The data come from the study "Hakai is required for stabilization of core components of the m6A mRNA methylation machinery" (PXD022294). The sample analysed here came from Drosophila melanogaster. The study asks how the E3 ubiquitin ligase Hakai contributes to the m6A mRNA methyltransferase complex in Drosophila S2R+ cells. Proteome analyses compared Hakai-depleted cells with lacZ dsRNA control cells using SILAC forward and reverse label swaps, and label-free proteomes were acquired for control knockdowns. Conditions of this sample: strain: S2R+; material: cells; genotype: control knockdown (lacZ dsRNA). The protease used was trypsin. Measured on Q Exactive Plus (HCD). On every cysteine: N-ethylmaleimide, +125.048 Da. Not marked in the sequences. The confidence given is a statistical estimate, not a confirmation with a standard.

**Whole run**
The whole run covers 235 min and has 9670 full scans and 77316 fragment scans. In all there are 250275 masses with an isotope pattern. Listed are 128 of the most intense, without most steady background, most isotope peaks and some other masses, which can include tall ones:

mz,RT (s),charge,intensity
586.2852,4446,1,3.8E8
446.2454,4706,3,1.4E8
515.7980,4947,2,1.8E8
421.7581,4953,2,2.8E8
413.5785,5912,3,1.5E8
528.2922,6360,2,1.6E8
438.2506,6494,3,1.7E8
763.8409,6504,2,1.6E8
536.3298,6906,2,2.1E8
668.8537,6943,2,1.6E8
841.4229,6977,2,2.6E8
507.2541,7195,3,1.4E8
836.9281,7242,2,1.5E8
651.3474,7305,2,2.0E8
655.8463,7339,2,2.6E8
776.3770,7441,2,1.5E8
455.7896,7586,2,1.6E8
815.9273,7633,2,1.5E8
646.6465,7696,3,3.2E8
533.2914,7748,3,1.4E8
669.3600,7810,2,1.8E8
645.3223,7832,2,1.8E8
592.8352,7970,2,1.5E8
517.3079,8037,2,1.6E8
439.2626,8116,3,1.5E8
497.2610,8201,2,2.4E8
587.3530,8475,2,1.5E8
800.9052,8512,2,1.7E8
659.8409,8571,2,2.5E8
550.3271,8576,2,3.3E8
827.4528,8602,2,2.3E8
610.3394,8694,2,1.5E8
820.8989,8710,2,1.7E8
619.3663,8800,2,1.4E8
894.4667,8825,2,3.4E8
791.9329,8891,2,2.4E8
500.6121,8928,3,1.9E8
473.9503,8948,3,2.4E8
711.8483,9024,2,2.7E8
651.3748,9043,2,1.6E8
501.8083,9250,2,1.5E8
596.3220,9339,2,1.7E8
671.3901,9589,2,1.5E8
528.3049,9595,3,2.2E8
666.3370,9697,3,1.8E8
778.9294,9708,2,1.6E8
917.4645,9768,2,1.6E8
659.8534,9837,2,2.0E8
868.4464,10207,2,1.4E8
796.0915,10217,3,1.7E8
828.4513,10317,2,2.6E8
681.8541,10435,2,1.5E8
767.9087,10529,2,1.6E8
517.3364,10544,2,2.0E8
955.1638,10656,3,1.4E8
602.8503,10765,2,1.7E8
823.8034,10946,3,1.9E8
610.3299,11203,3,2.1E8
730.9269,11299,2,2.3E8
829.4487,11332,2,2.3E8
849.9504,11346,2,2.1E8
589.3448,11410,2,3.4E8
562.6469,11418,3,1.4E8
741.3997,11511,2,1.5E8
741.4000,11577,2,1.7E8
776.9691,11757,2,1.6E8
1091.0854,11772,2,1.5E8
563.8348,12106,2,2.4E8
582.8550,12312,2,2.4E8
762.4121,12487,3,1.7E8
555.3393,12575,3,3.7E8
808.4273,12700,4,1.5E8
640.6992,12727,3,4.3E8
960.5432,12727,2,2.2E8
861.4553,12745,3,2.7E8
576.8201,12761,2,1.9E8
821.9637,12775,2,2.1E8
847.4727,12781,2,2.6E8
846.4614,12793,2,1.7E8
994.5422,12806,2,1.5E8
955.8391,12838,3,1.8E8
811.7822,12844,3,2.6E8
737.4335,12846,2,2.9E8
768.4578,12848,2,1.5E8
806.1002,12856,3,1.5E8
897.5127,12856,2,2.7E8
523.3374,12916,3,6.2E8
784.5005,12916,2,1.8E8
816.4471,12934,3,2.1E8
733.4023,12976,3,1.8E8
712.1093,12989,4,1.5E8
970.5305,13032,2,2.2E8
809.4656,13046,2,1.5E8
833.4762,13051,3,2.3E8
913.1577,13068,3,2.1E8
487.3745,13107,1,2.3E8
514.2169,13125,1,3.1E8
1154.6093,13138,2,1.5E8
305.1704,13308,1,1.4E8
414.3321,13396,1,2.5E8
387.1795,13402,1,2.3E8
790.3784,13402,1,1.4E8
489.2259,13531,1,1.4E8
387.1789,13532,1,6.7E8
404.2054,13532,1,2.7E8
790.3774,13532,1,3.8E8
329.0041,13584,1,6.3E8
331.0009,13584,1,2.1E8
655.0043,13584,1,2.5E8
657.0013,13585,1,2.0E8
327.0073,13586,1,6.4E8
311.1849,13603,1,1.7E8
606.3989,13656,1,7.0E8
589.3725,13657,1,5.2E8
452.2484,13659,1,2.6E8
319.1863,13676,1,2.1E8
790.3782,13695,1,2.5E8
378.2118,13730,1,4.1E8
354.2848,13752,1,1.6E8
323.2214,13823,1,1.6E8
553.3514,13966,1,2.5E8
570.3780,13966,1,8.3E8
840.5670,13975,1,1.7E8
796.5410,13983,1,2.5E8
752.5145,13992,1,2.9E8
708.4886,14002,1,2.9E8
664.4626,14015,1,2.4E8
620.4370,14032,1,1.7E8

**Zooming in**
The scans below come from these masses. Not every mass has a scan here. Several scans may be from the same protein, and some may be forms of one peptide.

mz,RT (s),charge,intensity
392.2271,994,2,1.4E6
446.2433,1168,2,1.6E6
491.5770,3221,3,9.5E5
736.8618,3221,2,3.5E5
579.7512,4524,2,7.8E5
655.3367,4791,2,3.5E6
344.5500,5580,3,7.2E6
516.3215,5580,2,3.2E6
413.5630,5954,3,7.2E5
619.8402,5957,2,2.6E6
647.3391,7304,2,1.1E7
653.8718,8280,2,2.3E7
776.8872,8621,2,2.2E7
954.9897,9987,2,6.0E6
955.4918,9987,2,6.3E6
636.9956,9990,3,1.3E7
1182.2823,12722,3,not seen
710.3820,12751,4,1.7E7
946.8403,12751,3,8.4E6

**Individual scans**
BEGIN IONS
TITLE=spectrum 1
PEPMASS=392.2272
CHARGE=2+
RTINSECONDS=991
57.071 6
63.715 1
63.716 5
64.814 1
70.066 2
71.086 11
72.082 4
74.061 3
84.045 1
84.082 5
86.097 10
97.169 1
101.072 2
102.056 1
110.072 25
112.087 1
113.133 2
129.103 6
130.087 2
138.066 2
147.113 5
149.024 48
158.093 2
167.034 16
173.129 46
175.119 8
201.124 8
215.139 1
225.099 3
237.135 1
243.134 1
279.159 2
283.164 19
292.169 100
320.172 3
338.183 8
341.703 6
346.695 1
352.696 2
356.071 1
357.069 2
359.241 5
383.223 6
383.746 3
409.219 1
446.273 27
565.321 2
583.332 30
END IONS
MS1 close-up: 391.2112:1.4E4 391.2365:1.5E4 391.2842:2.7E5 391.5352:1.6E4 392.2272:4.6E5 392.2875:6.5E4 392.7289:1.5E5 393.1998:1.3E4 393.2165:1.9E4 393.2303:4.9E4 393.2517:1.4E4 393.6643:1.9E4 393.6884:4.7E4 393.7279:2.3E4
Candidate: TVHSLAR
P(correct): 99%
Next best: none
From: Multifunctional protein r (r, P05990)
Fragment matches: 175.119 = y1, 359.241 = y3, 446.273 = y4, 583.332 = y5, 292.169 = y5++, 341.703 = y6++, 201.124 = b2, 338.183 = b3, 158.093 = y1-NH3, 565.321 = y5-H2O, 283.164 = y5-H2O++, 320.172 = b3-H2O, 74.061 = a1, 173.129 = a2, 383.223 = parent-H2O++, 225.099 = internal-HS, 237.135 = internal-VH, 409.219 = internal-HSLA, 72.082 = V immonium, 86.097 = L/I immonium, 110.072 = H immonium, 112.087 = R-NH3 immonium

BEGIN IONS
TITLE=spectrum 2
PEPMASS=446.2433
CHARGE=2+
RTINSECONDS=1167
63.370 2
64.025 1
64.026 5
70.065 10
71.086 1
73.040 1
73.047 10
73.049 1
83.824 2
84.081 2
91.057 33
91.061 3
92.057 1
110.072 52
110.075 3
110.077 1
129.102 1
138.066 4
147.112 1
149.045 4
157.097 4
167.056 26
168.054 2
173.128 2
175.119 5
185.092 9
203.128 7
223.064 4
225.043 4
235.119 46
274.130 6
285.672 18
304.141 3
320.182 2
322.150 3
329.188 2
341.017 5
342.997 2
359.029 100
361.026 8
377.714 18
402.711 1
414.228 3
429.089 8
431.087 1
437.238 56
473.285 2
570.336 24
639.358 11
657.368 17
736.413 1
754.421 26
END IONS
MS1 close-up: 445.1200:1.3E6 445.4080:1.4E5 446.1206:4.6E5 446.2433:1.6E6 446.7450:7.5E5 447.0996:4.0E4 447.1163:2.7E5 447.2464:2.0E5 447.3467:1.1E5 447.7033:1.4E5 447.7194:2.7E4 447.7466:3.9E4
Candidate: HPSPGAVAR
P(correct): 99%
Next best: none
From: Multifunctional protein r (r, P05990)
Fragment matches: 175.119 = y1, 473.285 = y5, 570.336 = y6, 285.672 = y6++, 657.368 = y7, 329.188 = y7++, 754.421 = y8, 377.714 = y8++, 235.119 = b2, 322.150 = b3, 639.358 = y7-H2O, 320.182 = y7-H2O++, 736.413 = y8-H2O, 304.141 = b3-H2O, 437.238 = parent-H2O++, 157.097 = internal-PS-CO, 185.092 = internal-PS, 70.065 = P immonium, 110.072 = H immonium

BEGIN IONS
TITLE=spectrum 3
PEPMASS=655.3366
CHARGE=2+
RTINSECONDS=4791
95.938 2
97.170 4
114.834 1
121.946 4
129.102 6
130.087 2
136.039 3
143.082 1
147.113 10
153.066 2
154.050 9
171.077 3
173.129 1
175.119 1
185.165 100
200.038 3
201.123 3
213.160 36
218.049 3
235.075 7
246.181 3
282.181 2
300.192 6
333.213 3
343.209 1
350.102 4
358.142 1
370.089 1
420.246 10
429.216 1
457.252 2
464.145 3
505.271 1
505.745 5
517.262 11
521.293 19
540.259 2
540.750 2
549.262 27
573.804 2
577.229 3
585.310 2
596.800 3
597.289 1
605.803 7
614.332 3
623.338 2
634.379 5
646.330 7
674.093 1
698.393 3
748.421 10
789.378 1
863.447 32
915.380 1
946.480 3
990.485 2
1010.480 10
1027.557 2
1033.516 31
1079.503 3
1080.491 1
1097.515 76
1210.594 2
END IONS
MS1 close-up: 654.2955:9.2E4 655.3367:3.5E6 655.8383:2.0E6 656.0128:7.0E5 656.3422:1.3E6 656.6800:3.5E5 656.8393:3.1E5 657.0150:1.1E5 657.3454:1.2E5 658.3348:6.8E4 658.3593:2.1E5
Candidate: VISM[+15.9949]DNITSSVK
P(correct): 99%
Next best: none
From: Multifunctional protein r (r, P05990)
Fragment matches: 147.113 = y1, 246.181 = y2, 333.213 = y3, 420.246 = y4, 521.293 = y5, 634.379 = y6, 748.421 = y7, 863.447 = y8, 1010.480 = y9, 505.745 = y9++, 1097.515 = y10, 549.262 = y10++, 1210.594 = y11, 605.803 = y11++, 213.160 = b2, 300.192 = b3, 789.378 = b7, 129.102 = y1-H2O, 130.087 = y1-NH3, 946.480 = y9-CH4SO, 1033.516 = y10-CH4SO, 1079.503 = y10-H2O, 1080.491 = y10-NH3, 517.262 = y10-CH4SO++, 540.259 = y10-H2O++, 540.750 = y10-NH3++, 573.804 = y11-CH4SO++, 596.800 = y11-H2O++, 597.289 = y11-NH3++, 282.181 = b3-H2O, 429.216 = b4-H2O, 185.165 = a2, 623.338 = parent-CH4SO++, 646.330 = parent-H2O++, 173.129 = internal-IS-CO, 201.123 = internal-IS, 235.075 = internal-SM[+15.9949], 350.102 = internal-SM[+15.9949]D, 464.145 = internal-SM[+15.9949]DN
Apparently also in the isolation window: EKKEPEPTSEILQNPAR (3+), giving 175.119 = y1, 343.209 = y3, 457.252 = y4, 585.310 = y5, 698.393 = y6, 1027.557 = y9

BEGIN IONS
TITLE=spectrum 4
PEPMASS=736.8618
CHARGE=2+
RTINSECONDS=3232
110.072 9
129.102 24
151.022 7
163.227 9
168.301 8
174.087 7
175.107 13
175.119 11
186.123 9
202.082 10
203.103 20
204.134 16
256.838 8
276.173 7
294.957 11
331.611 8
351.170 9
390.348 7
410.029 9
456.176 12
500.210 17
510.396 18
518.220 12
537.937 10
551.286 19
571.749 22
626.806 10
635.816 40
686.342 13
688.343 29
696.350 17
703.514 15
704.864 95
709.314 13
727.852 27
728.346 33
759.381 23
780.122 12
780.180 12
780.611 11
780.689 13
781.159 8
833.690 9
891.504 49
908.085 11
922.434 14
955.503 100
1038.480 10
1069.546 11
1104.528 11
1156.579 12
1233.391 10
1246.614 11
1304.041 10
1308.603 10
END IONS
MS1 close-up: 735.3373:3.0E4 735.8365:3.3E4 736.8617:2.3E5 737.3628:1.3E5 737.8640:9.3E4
Candidate: TTNSNPVAHSLM[+15.9949]GK
P(correct): 99%
Next best: none
From: Multifunctional protein r (r, P05990)
Fragment matches: 204.134 = y2, 351.170 = y3, 551.286 = y5, 688.343 = y6, 759.381 = y7, 955.503 = y9, 1069.546 = y10, 1156.579 = y11, 635.816 = y12++, 686.342 = y13++, 203.103 = b2, 518.220 = b5, 922.434 = b9, 129.102 = y1-H2O, 186.123 = y2-H2O, 891.504 = y9-CH4SO, 626.806 = y12-H2O++, 500.210 = b5-H2O, 1308.603 = b13-H2O, 175.107 = a2, 704.864 = parent-CH4SO++, 727.852 = parent-H2O++, 728.346 = parent-NH3++, 174.087 = internal-NS-CO, 202.082 = internal-NS, 110.072 = H immonium

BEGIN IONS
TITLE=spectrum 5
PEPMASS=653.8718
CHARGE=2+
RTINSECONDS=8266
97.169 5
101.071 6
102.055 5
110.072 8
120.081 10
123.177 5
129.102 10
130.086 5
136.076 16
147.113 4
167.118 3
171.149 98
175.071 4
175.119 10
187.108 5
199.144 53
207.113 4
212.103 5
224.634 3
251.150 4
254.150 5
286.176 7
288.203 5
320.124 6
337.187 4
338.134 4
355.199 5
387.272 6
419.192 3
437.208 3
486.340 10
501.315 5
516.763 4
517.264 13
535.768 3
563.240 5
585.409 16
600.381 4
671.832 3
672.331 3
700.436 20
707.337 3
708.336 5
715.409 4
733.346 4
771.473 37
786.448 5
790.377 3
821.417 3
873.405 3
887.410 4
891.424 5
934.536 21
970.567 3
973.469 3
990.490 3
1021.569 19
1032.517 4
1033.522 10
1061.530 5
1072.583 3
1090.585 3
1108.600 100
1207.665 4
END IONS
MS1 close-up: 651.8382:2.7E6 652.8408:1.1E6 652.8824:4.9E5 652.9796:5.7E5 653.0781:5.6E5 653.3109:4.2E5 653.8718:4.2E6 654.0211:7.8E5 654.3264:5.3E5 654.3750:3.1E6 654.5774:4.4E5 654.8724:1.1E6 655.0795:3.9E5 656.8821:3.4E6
Candidate: VVSSYADVVVLR
P(correct): 99%
Next best: none
From: Multifunctional protein r (r, P05990)
Fragment matches: 175.119 = y1, 288.203 = y2, 387.272 = y3, 486.340 = y4, 585.409 = y5, 700.436 = y6, 771.473 = y7, 934.536 = y8, 1021.569 = y9, 1108.600 = y10, 1207.665 = y11, 199.144 = b2, 286.176 = b3, 1090.585 = y10-H2O, 355.199 = b4-H2O, 171.149 = a2, 175.071 = internal-SS, 187.108 = internal-VS, 320.124 = internal-SSY-H2O, 338.134 = internal-SSY, 136.076 = Y immonium
Apparently also in the isolation window: RFELEDTVAIADVPTKR (3+), giving 501.315 = y4, 600.381 = y5, 715.409 = y6, 786.448 = y7, 790.377 = b6, 891.424 = b7, 970.567 = y9, 990.490 = b8, 1061.530 = b9

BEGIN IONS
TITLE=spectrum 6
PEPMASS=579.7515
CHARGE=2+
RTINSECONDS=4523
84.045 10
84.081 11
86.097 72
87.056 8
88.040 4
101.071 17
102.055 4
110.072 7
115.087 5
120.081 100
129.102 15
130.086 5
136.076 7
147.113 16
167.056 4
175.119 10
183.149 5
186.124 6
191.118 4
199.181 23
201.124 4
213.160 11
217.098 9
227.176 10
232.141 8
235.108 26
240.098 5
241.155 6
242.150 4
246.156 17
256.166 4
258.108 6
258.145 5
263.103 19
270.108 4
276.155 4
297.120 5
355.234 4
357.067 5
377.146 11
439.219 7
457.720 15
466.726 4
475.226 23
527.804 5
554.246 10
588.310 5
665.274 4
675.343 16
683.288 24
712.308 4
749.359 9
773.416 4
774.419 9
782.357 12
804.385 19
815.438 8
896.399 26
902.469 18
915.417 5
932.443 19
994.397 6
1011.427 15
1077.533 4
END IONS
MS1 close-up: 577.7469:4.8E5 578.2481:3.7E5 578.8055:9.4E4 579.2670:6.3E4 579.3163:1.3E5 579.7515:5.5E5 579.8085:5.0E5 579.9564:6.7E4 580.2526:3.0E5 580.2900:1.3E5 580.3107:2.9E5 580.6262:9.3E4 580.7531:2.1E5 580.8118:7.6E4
Candidate: FDNVEDYEK
P(correct): 99%
Next best: none
From: Multifunctional protein r (r, P05990)
Fragment matches: 147.113 = y1, 276.155 = y2, 439.219 = y3, 554.246 = y4, 683.288 = y5, 782.357 = y6, 896.399 = y7, 1011.427 = y8, 263.103 = b2, 377.146 = b3, 129.102 = y1-H2O, 130.086 = y1-NH3, 258.145 = y2-H2O, 665.274 = y5-H2O, 235.108 = a2, 84.045 = E-H2O immonium, 84.081 = K-NH3 immonium, 87.056 = N immonium, 88.040 = D immonium, 102.055 = E immonium, 120.081 = F immonium, 136.076 = Y immonium

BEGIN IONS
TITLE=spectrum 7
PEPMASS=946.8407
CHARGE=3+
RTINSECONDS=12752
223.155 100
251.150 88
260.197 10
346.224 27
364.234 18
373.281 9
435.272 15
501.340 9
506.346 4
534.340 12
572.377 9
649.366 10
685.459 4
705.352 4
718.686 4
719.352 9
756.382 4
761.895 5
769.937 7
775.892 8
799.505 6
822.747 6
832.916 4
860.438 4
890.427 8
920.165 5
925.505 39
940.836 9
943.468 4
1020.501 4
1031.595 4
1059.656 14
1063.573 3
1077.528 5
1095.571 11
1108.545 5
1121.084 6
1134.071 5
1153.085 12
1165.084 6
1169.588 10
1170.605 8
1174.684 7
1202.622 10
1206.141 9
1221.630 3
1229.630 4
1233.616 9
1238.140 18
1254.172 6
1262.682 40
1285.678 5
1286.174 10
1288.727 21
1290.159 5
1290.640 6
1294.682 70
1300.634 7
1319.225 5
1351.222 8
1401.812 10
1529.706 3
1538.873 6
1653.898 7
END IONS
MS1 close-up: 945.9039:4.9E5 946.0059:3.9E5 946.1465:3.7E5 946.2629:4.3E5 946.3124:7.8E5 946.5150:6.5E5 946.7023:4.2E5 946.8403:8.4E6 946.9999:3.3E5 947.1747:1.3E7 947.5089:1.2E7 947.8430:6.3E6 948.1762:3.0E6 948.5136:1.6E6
Candidate: HILAVDM[+15.9949]FNKDHLNDIFNLAQLLK
P(correct): 99%
Next best: none
From: Multifunctional protein r (r, P05990)
Fragment matches: 260.197 = y2, 373.281 = y3, 501.340 = y4, 572.377 = y5, 685.459 = y6, 799.505 = y7, 1059.656 = y9, 1174.684 = y10, 1288.727 = y11, 1401.812 = y12, 1538.873 = y13, 769.937 = y13++, 1653.898 = y14, 1095.571 = y18++, 1153.085 = y19++, 1202.622 = y20++, 1238.140 = y21++, 1294.682 = y22++, 1351.222 = y23++, 251.150 = b2, 364.234 = b3, 435.272 = b4, 534.340 = b5, 649.366 = b6, 943.468 = b8, 1300.634 = b11, 719.352 = b12++, 775.892 = b13++, 832.916 = b14++, 890.427 = b15++, 1020.501 = b17++, 1077.528 = b18++, 1134.071 = b19++, 1169.588 = b20++, 1233.616 = b21++, 1290.159 = b22++, 1063.573 = y18-CH4SO++, 1121.084 = y19-CH4SO++, 1206.141 = y21-CH4SO++, 1229.630 = y21-NH3++, 1262.682 = y22-CH4SO++, 1285.678 = y22-H2O++, 1286.174 = y22-NH3++, 1319.225 = y23-CH4SO++, 346.224 = b3-H2O, 223.155 = a2, 506.346 = a5, 925.505 = parent-CH4SO+++, 940.836 = parent-H2O+++

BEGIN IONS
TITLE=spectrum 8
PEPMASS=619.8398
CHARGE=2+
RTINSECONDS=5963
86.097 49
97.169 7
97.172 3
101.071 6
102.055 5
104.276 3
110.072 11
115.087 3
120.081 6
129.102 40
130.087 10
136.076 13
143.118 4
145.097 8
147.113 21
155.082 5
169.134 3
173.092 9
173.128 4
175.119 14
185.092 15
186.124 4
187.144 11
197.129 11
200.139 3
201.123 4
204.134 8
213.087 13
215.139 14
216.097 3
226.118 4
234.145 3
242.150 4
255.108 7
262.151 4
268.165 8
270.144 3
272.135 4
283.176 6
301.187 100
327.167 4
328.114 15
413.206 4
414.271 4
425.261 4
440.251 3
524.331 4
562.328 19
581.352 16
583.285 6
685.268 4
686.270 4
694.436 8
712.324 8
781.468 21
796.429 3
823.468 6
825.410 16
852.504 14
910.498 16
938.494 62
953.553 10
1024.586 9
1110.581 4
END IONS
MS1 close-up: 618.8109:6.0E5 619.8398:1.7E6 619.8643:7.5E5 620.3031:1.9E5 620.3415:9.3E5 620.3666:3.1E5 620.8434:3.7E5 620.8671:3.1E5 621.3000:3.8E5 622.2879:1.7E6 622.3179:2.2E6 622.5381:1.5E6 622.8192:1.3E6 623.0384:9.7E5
Candidate: DRPVDELLPGK
P(correct): 99%
Next best: none
From: Multifunctional protein r (r, P05990)
Fragment matches: 147.113 = y1, 204.134 = y2, 301.187 = y3, 414.271 = y4, 562.328 = y10++, 272.135 = b2, 583.285 = b5, 712.324 = b6, 825.410 = b7, 413.206 = b7++, 938.494 = b8, 129.102 = y1-H2O, 130.087 = y1-NH3, 186.124 = y2-H2O, 283.176 = y3-H2O, 255.108 = b2-NH3, 910.498 = a8, 155.082 = internal-PG, 169.134 = internal-PV-CO, 197.129 = internal-PV, 268.165 = internal-LPG, 86.097 = L/I immonium, 102.055 = E immonium
Apparently also in the isolation window: LTATASLGVIHR (2+), giving 175.119 = y1, 215.139 = b2, 425.261 = y3, 524.331 = y4, 581.352 = y5, 694.436 = y6, 781.468 = y7, 852.504 = y8, 953.553 = y9, 1024.586 = y10

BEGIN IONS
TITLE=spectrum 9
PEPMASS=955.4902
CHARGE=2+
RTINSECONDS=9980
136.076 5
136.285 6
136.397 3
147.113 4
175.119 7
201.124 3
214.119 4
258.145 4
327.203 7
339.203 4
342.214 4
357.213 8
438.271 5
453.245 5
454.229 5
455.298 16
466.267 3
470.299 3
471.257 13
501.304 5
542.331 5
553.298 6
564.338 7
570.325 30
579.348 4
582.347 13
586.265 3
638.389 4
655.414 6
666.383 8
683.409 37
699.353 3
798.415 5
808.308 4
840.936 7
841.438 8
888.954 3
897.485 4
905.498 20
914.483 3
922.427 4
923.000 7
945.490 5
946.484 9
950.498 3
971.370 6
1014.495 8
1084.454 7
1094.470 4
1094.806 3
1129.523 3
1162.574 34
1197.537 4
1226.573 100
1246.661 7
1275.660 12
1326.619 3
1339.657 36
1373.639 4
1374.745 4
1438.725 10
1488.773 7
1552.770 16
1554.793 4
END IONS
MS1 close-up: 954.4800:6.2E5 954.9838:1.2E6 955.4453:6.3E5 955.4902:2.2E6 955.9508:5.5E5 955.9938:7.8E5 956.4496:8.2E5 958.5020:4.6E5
Candidate: DLKNVLPDTDVLYM[+15.9949]TR isolated at M+1
P(correct): 99%
Next best: none
From: Multifunctional protein r (r, P05990)
Fragment matches: 175.119 = y1, 586.265 = y4, 699.353 = y5, 798.415 = y6, 1014.495 = y8, 1129.523 = y9, 1226.573 = y10, 1339.657 = y11, 1438.725 = y12, 1552.770 = y13, 840.936 = y14++, 897.485 = y15++, 357.213 = b3, 471.257 = b4, 570.325 = b5, 683.409 = b6, 950.498 = y8-CH4SO, 1162.574 = y10-CH4SO, 1275.660 = y11-CH4SO, 1488.773 = y13-CH4SO, 339.203 = b3-H2O, 453.245 = b4-H2O, 454.229 = b4-NH3, 553.298 = b5-NH3, 666.383 = b6-NH3, 201.124 = a2, 542.331 = a5, 655.414 = a6, 946.484 = parent-NH3++, 214.119 = internal-NV, 327.203 = internal-NVL, 342.214 = internal-KNV, 455.298 = internal-LKNV, 136.076 = Y immonium, 841.438 = y14++ iso1

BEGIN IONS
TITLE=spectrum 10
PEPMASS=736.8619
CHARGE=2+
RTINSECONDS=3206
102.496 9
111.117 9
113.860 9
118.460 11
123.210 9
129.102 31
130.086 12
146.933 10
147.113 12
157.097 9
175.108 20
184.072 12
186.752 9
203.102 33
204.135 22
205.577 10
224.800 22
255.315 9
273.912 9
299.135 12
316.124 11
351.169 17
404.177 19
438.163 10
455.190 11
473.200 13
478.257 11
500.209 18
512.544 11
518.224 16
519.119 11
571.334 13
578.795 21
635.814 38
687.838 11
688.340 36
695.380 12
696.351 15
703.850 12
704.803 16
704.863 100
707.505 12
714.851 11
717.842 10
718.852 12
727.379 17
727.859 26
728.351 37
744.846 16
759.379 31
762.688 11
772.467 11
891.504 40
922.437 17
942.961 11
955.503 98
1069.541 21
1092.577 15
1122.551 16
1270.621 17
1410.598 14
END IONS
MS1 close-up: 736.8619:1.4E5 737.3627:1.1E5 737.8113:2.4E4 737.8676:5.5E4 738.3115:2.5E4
The same precursor as scan 4 and at about the same time. Recurring here: scan 4's b9, y2, y3, y6, y7, y9, y10 and y12++.
Candidate: TTNSNPVAHSLM[+15.9949]GK
P(correct): 99%
Next best: none
From: Multifunctional protein r (r, P05990)
Fragment matches: 147.113 = y1, 204.135 = y2, 351.169 = y3, 688.340 = y6, 759.379 = y7, 955.503 = y9, 478.257 = y9++, 1069.541 = y10, 578.795 = y11++, 1270.621 = y12, 635.814 = y12++, 203.102 = b2, 404.177 = b4, 518.224 = b5, 922.437 = b9, 1122.551 = b11, 129.102 = y1-H2O, 130.086 = y1-NH3, 695.380 = y7-CH4SO, 891.504 = y9-CH4SO, 1092.577 = y11-CH4SO, 299.135 = b3-H2O, 500.209 = b5-H2O, 175.108 = a2, 704.863 = parent-CH4SO++, 727.859 = parent-H2O++, 728.351 = parent-NH3++, 316.124 = internal-NSN

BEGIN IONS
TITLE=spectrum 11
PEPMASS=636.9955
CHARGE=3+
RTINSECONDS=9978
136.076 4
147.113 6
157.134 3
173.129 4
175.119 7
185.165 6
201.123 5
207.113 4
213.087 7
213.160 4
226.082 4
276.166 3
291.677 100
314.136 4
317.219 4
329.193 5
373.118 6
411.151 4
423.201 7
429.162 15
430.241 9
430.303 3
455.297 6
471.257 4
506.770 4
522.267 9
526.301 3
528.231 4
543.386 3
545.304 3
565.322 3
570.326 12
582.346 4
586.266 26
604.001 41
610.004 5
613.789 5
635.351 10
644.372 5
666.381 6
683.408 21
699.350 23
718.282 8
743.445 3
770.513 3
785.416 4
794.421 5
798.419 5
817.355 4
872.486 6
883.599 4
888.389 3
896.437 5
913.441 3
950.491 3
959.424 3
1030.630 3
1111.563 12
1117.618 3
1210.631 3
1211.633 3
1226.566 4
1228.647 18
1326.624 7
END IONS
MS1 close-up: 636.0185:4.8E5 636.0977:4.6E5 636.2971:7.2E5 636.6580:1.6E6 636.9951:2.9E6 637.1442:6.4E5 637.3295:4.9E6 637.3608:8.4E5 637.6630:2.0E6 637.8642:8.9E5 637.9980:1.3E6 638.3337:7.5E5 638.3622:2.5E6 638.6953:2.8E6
Candidate: DLKNVLPDTDVLYM[+15.9949]TR
P(correct): 99%
Next best: none
From: Multifunctional protein r (r, P05990)
Fragment matches: 175.119 = y1, 276.166 = y2, 423.201 = y3, 586.266 = y4, 699.350 = y5, 798.419 = y6, 913.441 = y7, 1226.566 = y10, 613.789 = y10++, 471.257 = b4, 570.326 = b5, 683.408 = b6, 1111.563 = b10, 1210.631 = b11, 522.267 = y4-CH4SO, 635.351 = y5-CH4SO, 950.491 = y8-CH4SO, 666.381 = b6-NH3, 201.123 = a2, 314.136 = internal-PDT, 429.162 = internal-PDTD, 455.297 = internal-LKNV, 528.231 = internal-PDTDV, 136.076 = Y immonium, 1211.633 = b11 iso1

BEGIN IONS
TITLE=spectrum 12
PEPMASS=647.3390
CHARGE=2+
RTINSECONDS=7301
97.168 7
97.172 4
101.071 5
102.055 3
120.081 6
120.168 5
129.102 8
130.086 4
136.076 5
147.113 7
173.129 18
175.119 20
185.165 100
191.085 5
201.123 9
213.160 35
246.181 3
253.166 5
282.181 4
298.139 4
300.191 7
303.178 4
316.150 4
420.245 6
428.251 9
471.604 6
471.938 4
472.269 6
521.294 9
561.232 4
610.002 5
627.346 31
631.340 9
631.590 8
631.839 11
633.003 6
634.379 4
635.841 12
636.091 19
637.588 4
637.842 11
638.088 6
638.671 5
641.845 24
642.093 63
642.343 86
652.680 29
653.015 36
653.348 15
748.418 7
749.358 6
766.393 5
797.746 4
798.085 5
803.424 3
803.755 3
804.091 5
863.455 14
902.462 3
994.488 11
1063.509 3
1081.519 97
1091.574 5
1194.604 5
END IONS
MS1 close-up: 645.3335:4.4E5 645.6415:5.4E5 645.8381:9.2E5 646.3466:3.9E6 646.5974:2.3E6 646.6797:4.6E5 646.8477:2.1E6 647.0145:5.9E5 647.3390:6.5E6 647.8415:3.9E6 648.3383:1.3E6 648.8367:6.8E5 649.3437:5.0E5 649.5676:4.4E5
Against scan 3, the neutral mass is about 16.00 Da lighter. Shared peaks include that scan's b3, y1, y2, y4, y5, y6, y7 and y8. Shifted by that mass: that scan's y9 to 994.488, y10 to 1081.519, y11 to 1194.604.
Candidate: VISMDNITSSVK
P(correct): 99%
Next best: none
From: Multifunctional protein r (r, P05990)
Fragment matches: 147.113 = y1, 246.181 = y2, 420.245 = y4, 521.294 = y5, 634.379 = y6, 748.418 = y7, 863.455 = y8, 994.488 = y9, 1081.519 = y10, 1194.604 = y11, 213.160 = b2, 300.191 = b3, 129.102 = y1-H2O, 130.086 = y1-NH3, 1063.509 = y10-H2O, 282.181 = b3-H2O, 185.165 = a2

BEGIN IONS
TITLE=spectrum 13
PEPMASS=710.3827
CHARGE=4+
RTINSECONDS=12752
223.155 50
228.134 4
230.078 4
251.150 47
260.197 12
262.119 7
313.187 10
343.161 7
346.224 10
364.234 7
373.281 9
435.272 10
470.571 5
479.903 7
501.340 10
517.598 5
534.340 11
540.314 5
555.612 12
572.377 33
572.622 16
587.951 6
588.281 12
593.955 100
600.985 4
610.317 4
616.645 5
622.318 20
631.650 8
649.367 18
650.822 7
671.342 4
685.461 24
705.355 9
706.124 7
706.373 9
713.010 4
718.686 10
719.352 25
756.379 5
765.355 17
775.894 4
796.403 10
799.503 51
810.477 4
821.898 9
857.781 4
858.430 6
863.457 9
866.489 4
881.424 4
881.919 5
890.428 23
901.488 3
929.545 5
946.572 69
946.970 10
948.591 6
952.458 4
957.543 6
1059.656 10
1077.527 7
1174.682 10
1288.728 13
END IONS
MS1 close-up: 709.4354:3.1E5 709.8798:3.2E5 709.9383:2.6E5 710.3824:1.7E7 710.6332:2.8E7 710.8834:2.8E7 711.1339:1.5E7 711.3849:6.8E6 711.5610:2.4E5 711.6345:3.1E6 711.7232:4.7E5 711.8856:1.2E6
Same neutral mass as scan 7, in a different charge state and at about the same time. The peaks in common include that scan's y3, y4, y5, y6, y7, y9, y10 and y11.
Candidate: HILAVDM[+15.9949]FNKDHLNDIFNLAQLLK
P(correct): 99%
Next best: none
From: Multifunctional protein r (r, P05990)
Fragment matches: 260.197 = y2, 373.281 = y3, 501.340 = y4, 572.377 = y5, 685.461 = y6, 799.503 = y7, 946.572 = y8, 1059.656 = y9, 1174.682 = y10, 1288.728 = y11, 863.457 = y22+++, 251.150 = b2, 364.234 = b3, 435.272 = b4, 534.340 = b5, 649.367 = b6, 796.403 = b7, 650.822 = b11++, 719.352 = b12++, 479.903 = b12+++, 775.894 = b13++, 517.598 = b13+++, 555.612 = b14+++, 890.428 = b15++, 593.955 = b15+++, 946.970 = b16++, 631.650 = b16+++, 1077.527 = b18++, 718.686 = b18+++, 756.379 = b19+++, 929.545 = y8-NH3, 346.224 = b3-H2O, 881.424 = b15-H2O++, 881.919 = b15-NH3++, 223.155 = a2, 706.124 = parent-NH3++++, 228.134 = internal-LN, 230.078 = internal-ND, 262.119 = internal-FN, 313.187 = internal-LAQ, 343.161 = internal-LND, 706.373 = parent-NH3++++ iso1

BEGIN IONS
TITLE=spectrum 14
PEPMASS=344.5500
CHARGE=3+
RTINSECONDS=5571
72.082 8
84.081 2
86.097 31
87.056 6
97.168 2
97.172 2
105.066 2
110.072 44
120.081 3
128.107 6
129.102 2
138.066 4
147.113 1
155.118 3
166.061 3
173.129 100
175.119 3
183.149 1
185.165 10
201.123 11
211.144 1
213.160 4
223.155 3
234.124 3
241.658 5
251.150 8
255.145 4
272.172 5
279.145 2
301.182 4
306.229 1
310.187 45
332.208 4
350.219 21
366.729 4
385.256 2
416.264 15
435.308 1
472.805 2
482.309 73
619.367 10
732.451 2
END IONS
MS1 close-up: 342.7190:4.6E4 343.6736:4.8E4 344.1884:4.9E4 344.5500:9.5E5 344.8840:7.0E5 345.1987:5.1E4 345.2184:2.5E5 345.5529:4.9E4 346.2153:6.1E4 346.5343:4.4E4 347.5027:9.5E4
Candidate: SIVLHPLPR
P(correct): 99%
Next best: none
From: Multifunctional protein r (r, P05990)
Fragment matches: 175.119 = y1, 272.172 = y2, 385.256 = y3, 482.309 = y4, 241.658 = y4++, 619.367 = y5, 310.187 = y5++, 732.451 = y6, 366.729 = y6++, 416.264 = y7++, 472.805 = y8++, 201.123 = b2, 255.145 = y2-NH3, 173.129 = a2, 183.149 = internal-PL-CO, 185.165 = internal-IV-CO, 211.144 = internal-PL, 213.160 = internal-IV, 223.155 = internal-LH-CO, 251.150 = internal-LH, 350.219 = internal-VLH, 72.082 = V immonium, 86.097 = L/I immonium, 110.072 = H immonium

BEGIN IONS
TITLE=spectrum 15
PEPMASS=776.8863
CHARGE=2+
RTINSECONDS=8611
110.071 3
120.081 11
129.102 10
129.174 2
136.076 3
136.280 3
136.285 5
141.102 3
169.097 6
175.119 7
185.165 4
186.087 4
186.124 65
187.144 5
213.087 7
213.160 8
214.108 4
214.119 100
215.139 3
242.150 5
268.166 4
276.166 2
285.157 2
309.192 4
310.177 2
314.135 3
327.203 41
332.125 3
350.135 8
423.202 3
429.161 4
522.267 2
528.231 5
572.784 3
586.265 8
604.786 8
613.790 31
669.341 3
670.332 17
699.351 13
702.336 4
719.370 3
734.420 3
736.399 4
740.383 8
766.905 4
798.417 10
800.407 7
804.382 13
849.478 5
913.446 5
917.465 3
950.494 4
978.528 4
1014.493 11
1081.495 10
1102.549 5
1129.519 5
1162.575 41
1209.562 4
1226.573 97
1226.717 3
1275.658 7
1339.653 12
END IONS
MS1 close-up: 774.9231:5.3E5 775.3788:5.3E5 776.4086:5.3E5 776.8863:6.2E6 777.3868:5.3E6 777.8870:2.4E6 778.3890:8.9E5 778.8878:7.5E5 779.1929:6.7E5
Compared with scan 11, the neutral mass is about 356.21 Da lighter. The peaks in common include scan 11's y2, y3, y4, y5, y6, y7, y10 and y10++. Moved by the same mass: that scan's b5 to 214.119 (b2 here), b6 to 327.203 (b3 here).
Candidate: NVLPDTDVLYM[+15.9949]TR
P(correct): 99%
Next best: none
From: Multifunctional protein r (r, P05990)
Fragment matches: 175.119 = y1, 276.166 = y2, 423.202 = y3, 586.265 = y4, 699.351 = y5, 798.417 = y6, 913.446 = y7, 1014.493 = y8, 1129.519 = y9, 1226.573 = y10, 613.790 = y10++, 1339.653 = y11, 670.332 = y11++, 214.119 = b2, 327.203 = b3, 522.267 = y4-CH4SO, 734.420 = y6-CH4SO, 950.494 = y8-CH4SO, 1162.575 = y10-CH4SO, 604.786 = y10-H2O++, 1275.658 = y11-CH4SO, 309.192 = b3-H2O, 310.177 = b3-NH3, 186.124 = a2, 185.165 = internal-VL-CO, 213.087 = internal-PD, 213.160 = internal-VL, 314.135 = internal-PDT, 429.161 = internal-PDTD, 528.231 = internal-PDTDV, 136.076 = Y immonium

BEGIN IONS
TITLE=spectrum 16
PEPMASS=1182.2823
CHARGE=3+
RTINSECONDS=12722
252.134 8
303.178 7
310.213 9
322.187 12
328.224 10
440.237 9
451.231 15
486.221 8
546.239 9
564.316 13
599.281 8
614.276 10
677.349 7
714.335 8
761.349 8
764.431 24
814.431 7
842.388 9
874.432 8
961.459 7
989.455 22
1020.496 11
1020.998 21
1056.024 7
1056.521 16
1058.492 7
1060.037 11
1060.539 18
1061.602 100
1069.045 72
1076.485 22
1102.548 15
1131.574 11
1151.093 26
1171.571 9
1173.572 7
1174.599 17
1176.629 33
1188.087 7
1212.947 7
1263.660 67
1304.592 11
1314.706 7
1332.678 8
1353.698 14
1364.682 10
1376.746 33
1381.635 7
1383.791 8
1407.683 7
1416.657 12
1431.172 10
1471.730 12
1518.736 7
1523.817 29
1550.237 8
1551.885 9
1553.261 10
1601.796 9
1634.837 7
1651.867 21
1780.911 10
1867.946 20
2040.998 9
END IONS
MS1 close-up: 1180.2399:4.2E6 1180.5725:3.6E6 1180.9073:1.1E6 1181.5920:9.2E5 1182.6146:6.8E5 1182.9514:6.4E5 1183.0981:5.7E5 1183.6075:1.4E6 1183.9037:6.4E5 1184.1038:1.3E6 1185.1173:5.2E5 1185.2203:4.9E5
Candidate: LLTLYNVNLQYVAPNSLQM[+15.9949]PDEVVQFVHQR
P(correct): 90%
Next best: none
From: Multifunctional protein r (r, P05990)
Fragment matches: 303.178 = y2, 440.237 = y3, 814.431 = y6, 1353.698 = y11, 677.349 = y11++, 1020.496 = y17++, 1056.024 = y18++, 1364.682 = y23++, 328.224 = b3, 1332.678 = y23-CH4SO++, 310.213 = b3-H2O, 1020.998 = y17++ iso1, 1056.521 = y18++ iso1

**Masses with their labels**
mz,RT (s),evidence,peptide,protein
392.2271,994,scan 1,TVHSLAR,r
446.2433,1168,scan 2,HPSPGAVAR,r
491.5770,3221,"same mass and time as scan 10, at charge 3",TTNSNPVAHSLM[+15.9949]GK,r
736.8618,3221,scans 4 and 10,TTNSNPVAHSLM[+15.9949]GK,r
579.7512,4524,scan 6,FDNVEDYEK,r
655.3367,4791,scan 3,VISM[+15.9949]DNITSSVK,r
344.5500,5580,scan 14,SIVLHPLPR,r
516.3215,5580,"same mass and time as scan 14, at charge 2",SIVLHPLPR,r
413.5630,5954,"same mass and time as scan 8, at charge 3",DRPVDELLPGK,r
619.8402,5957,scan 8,DRPVDELLPGK,r
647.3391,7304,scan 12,VISMDNITSSVK,r
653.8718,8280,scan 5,VVSSYADVVVLR,r
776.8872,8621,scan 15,NVLPDTDVLYM[+15.9949]TR,r
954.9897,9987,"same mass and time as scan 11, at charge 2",DLKNVLPDTDVLYM[+15.9949]TR,r
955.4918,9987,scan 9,DLKNVLPDTDVLYM[+15.9949]TR isolated at M+1,r
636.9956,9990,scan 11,DLKNVLPDTDVLYM[+15.9949]TR,r
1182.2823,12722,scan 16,LLTLYNVNLQYVAPNSLQM[+15.9949]PDEVVQFVHQR,r
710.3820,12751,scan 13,HILAVDM[+15.9949]FNKDHLNDIFNLAQLLK,r
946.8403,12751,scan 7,HILAVDM[+15.9949]FNKDHLNDIFNLAQLLK,r

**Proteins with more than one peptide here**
- Scans 1, 2, 3, 4, 5, 6, 7, 8, 9, 10, 11, 12, 13, 14, 15 and 16: 12 peptides of Multifunctional protein r (r, P05990). These scans cover residues 1905-1942, 1948-1958, 1986-1997, 2008-2028, 2081-2117, 2126-2141, 2147-2155 and 2174-2182 of its 2224 residues.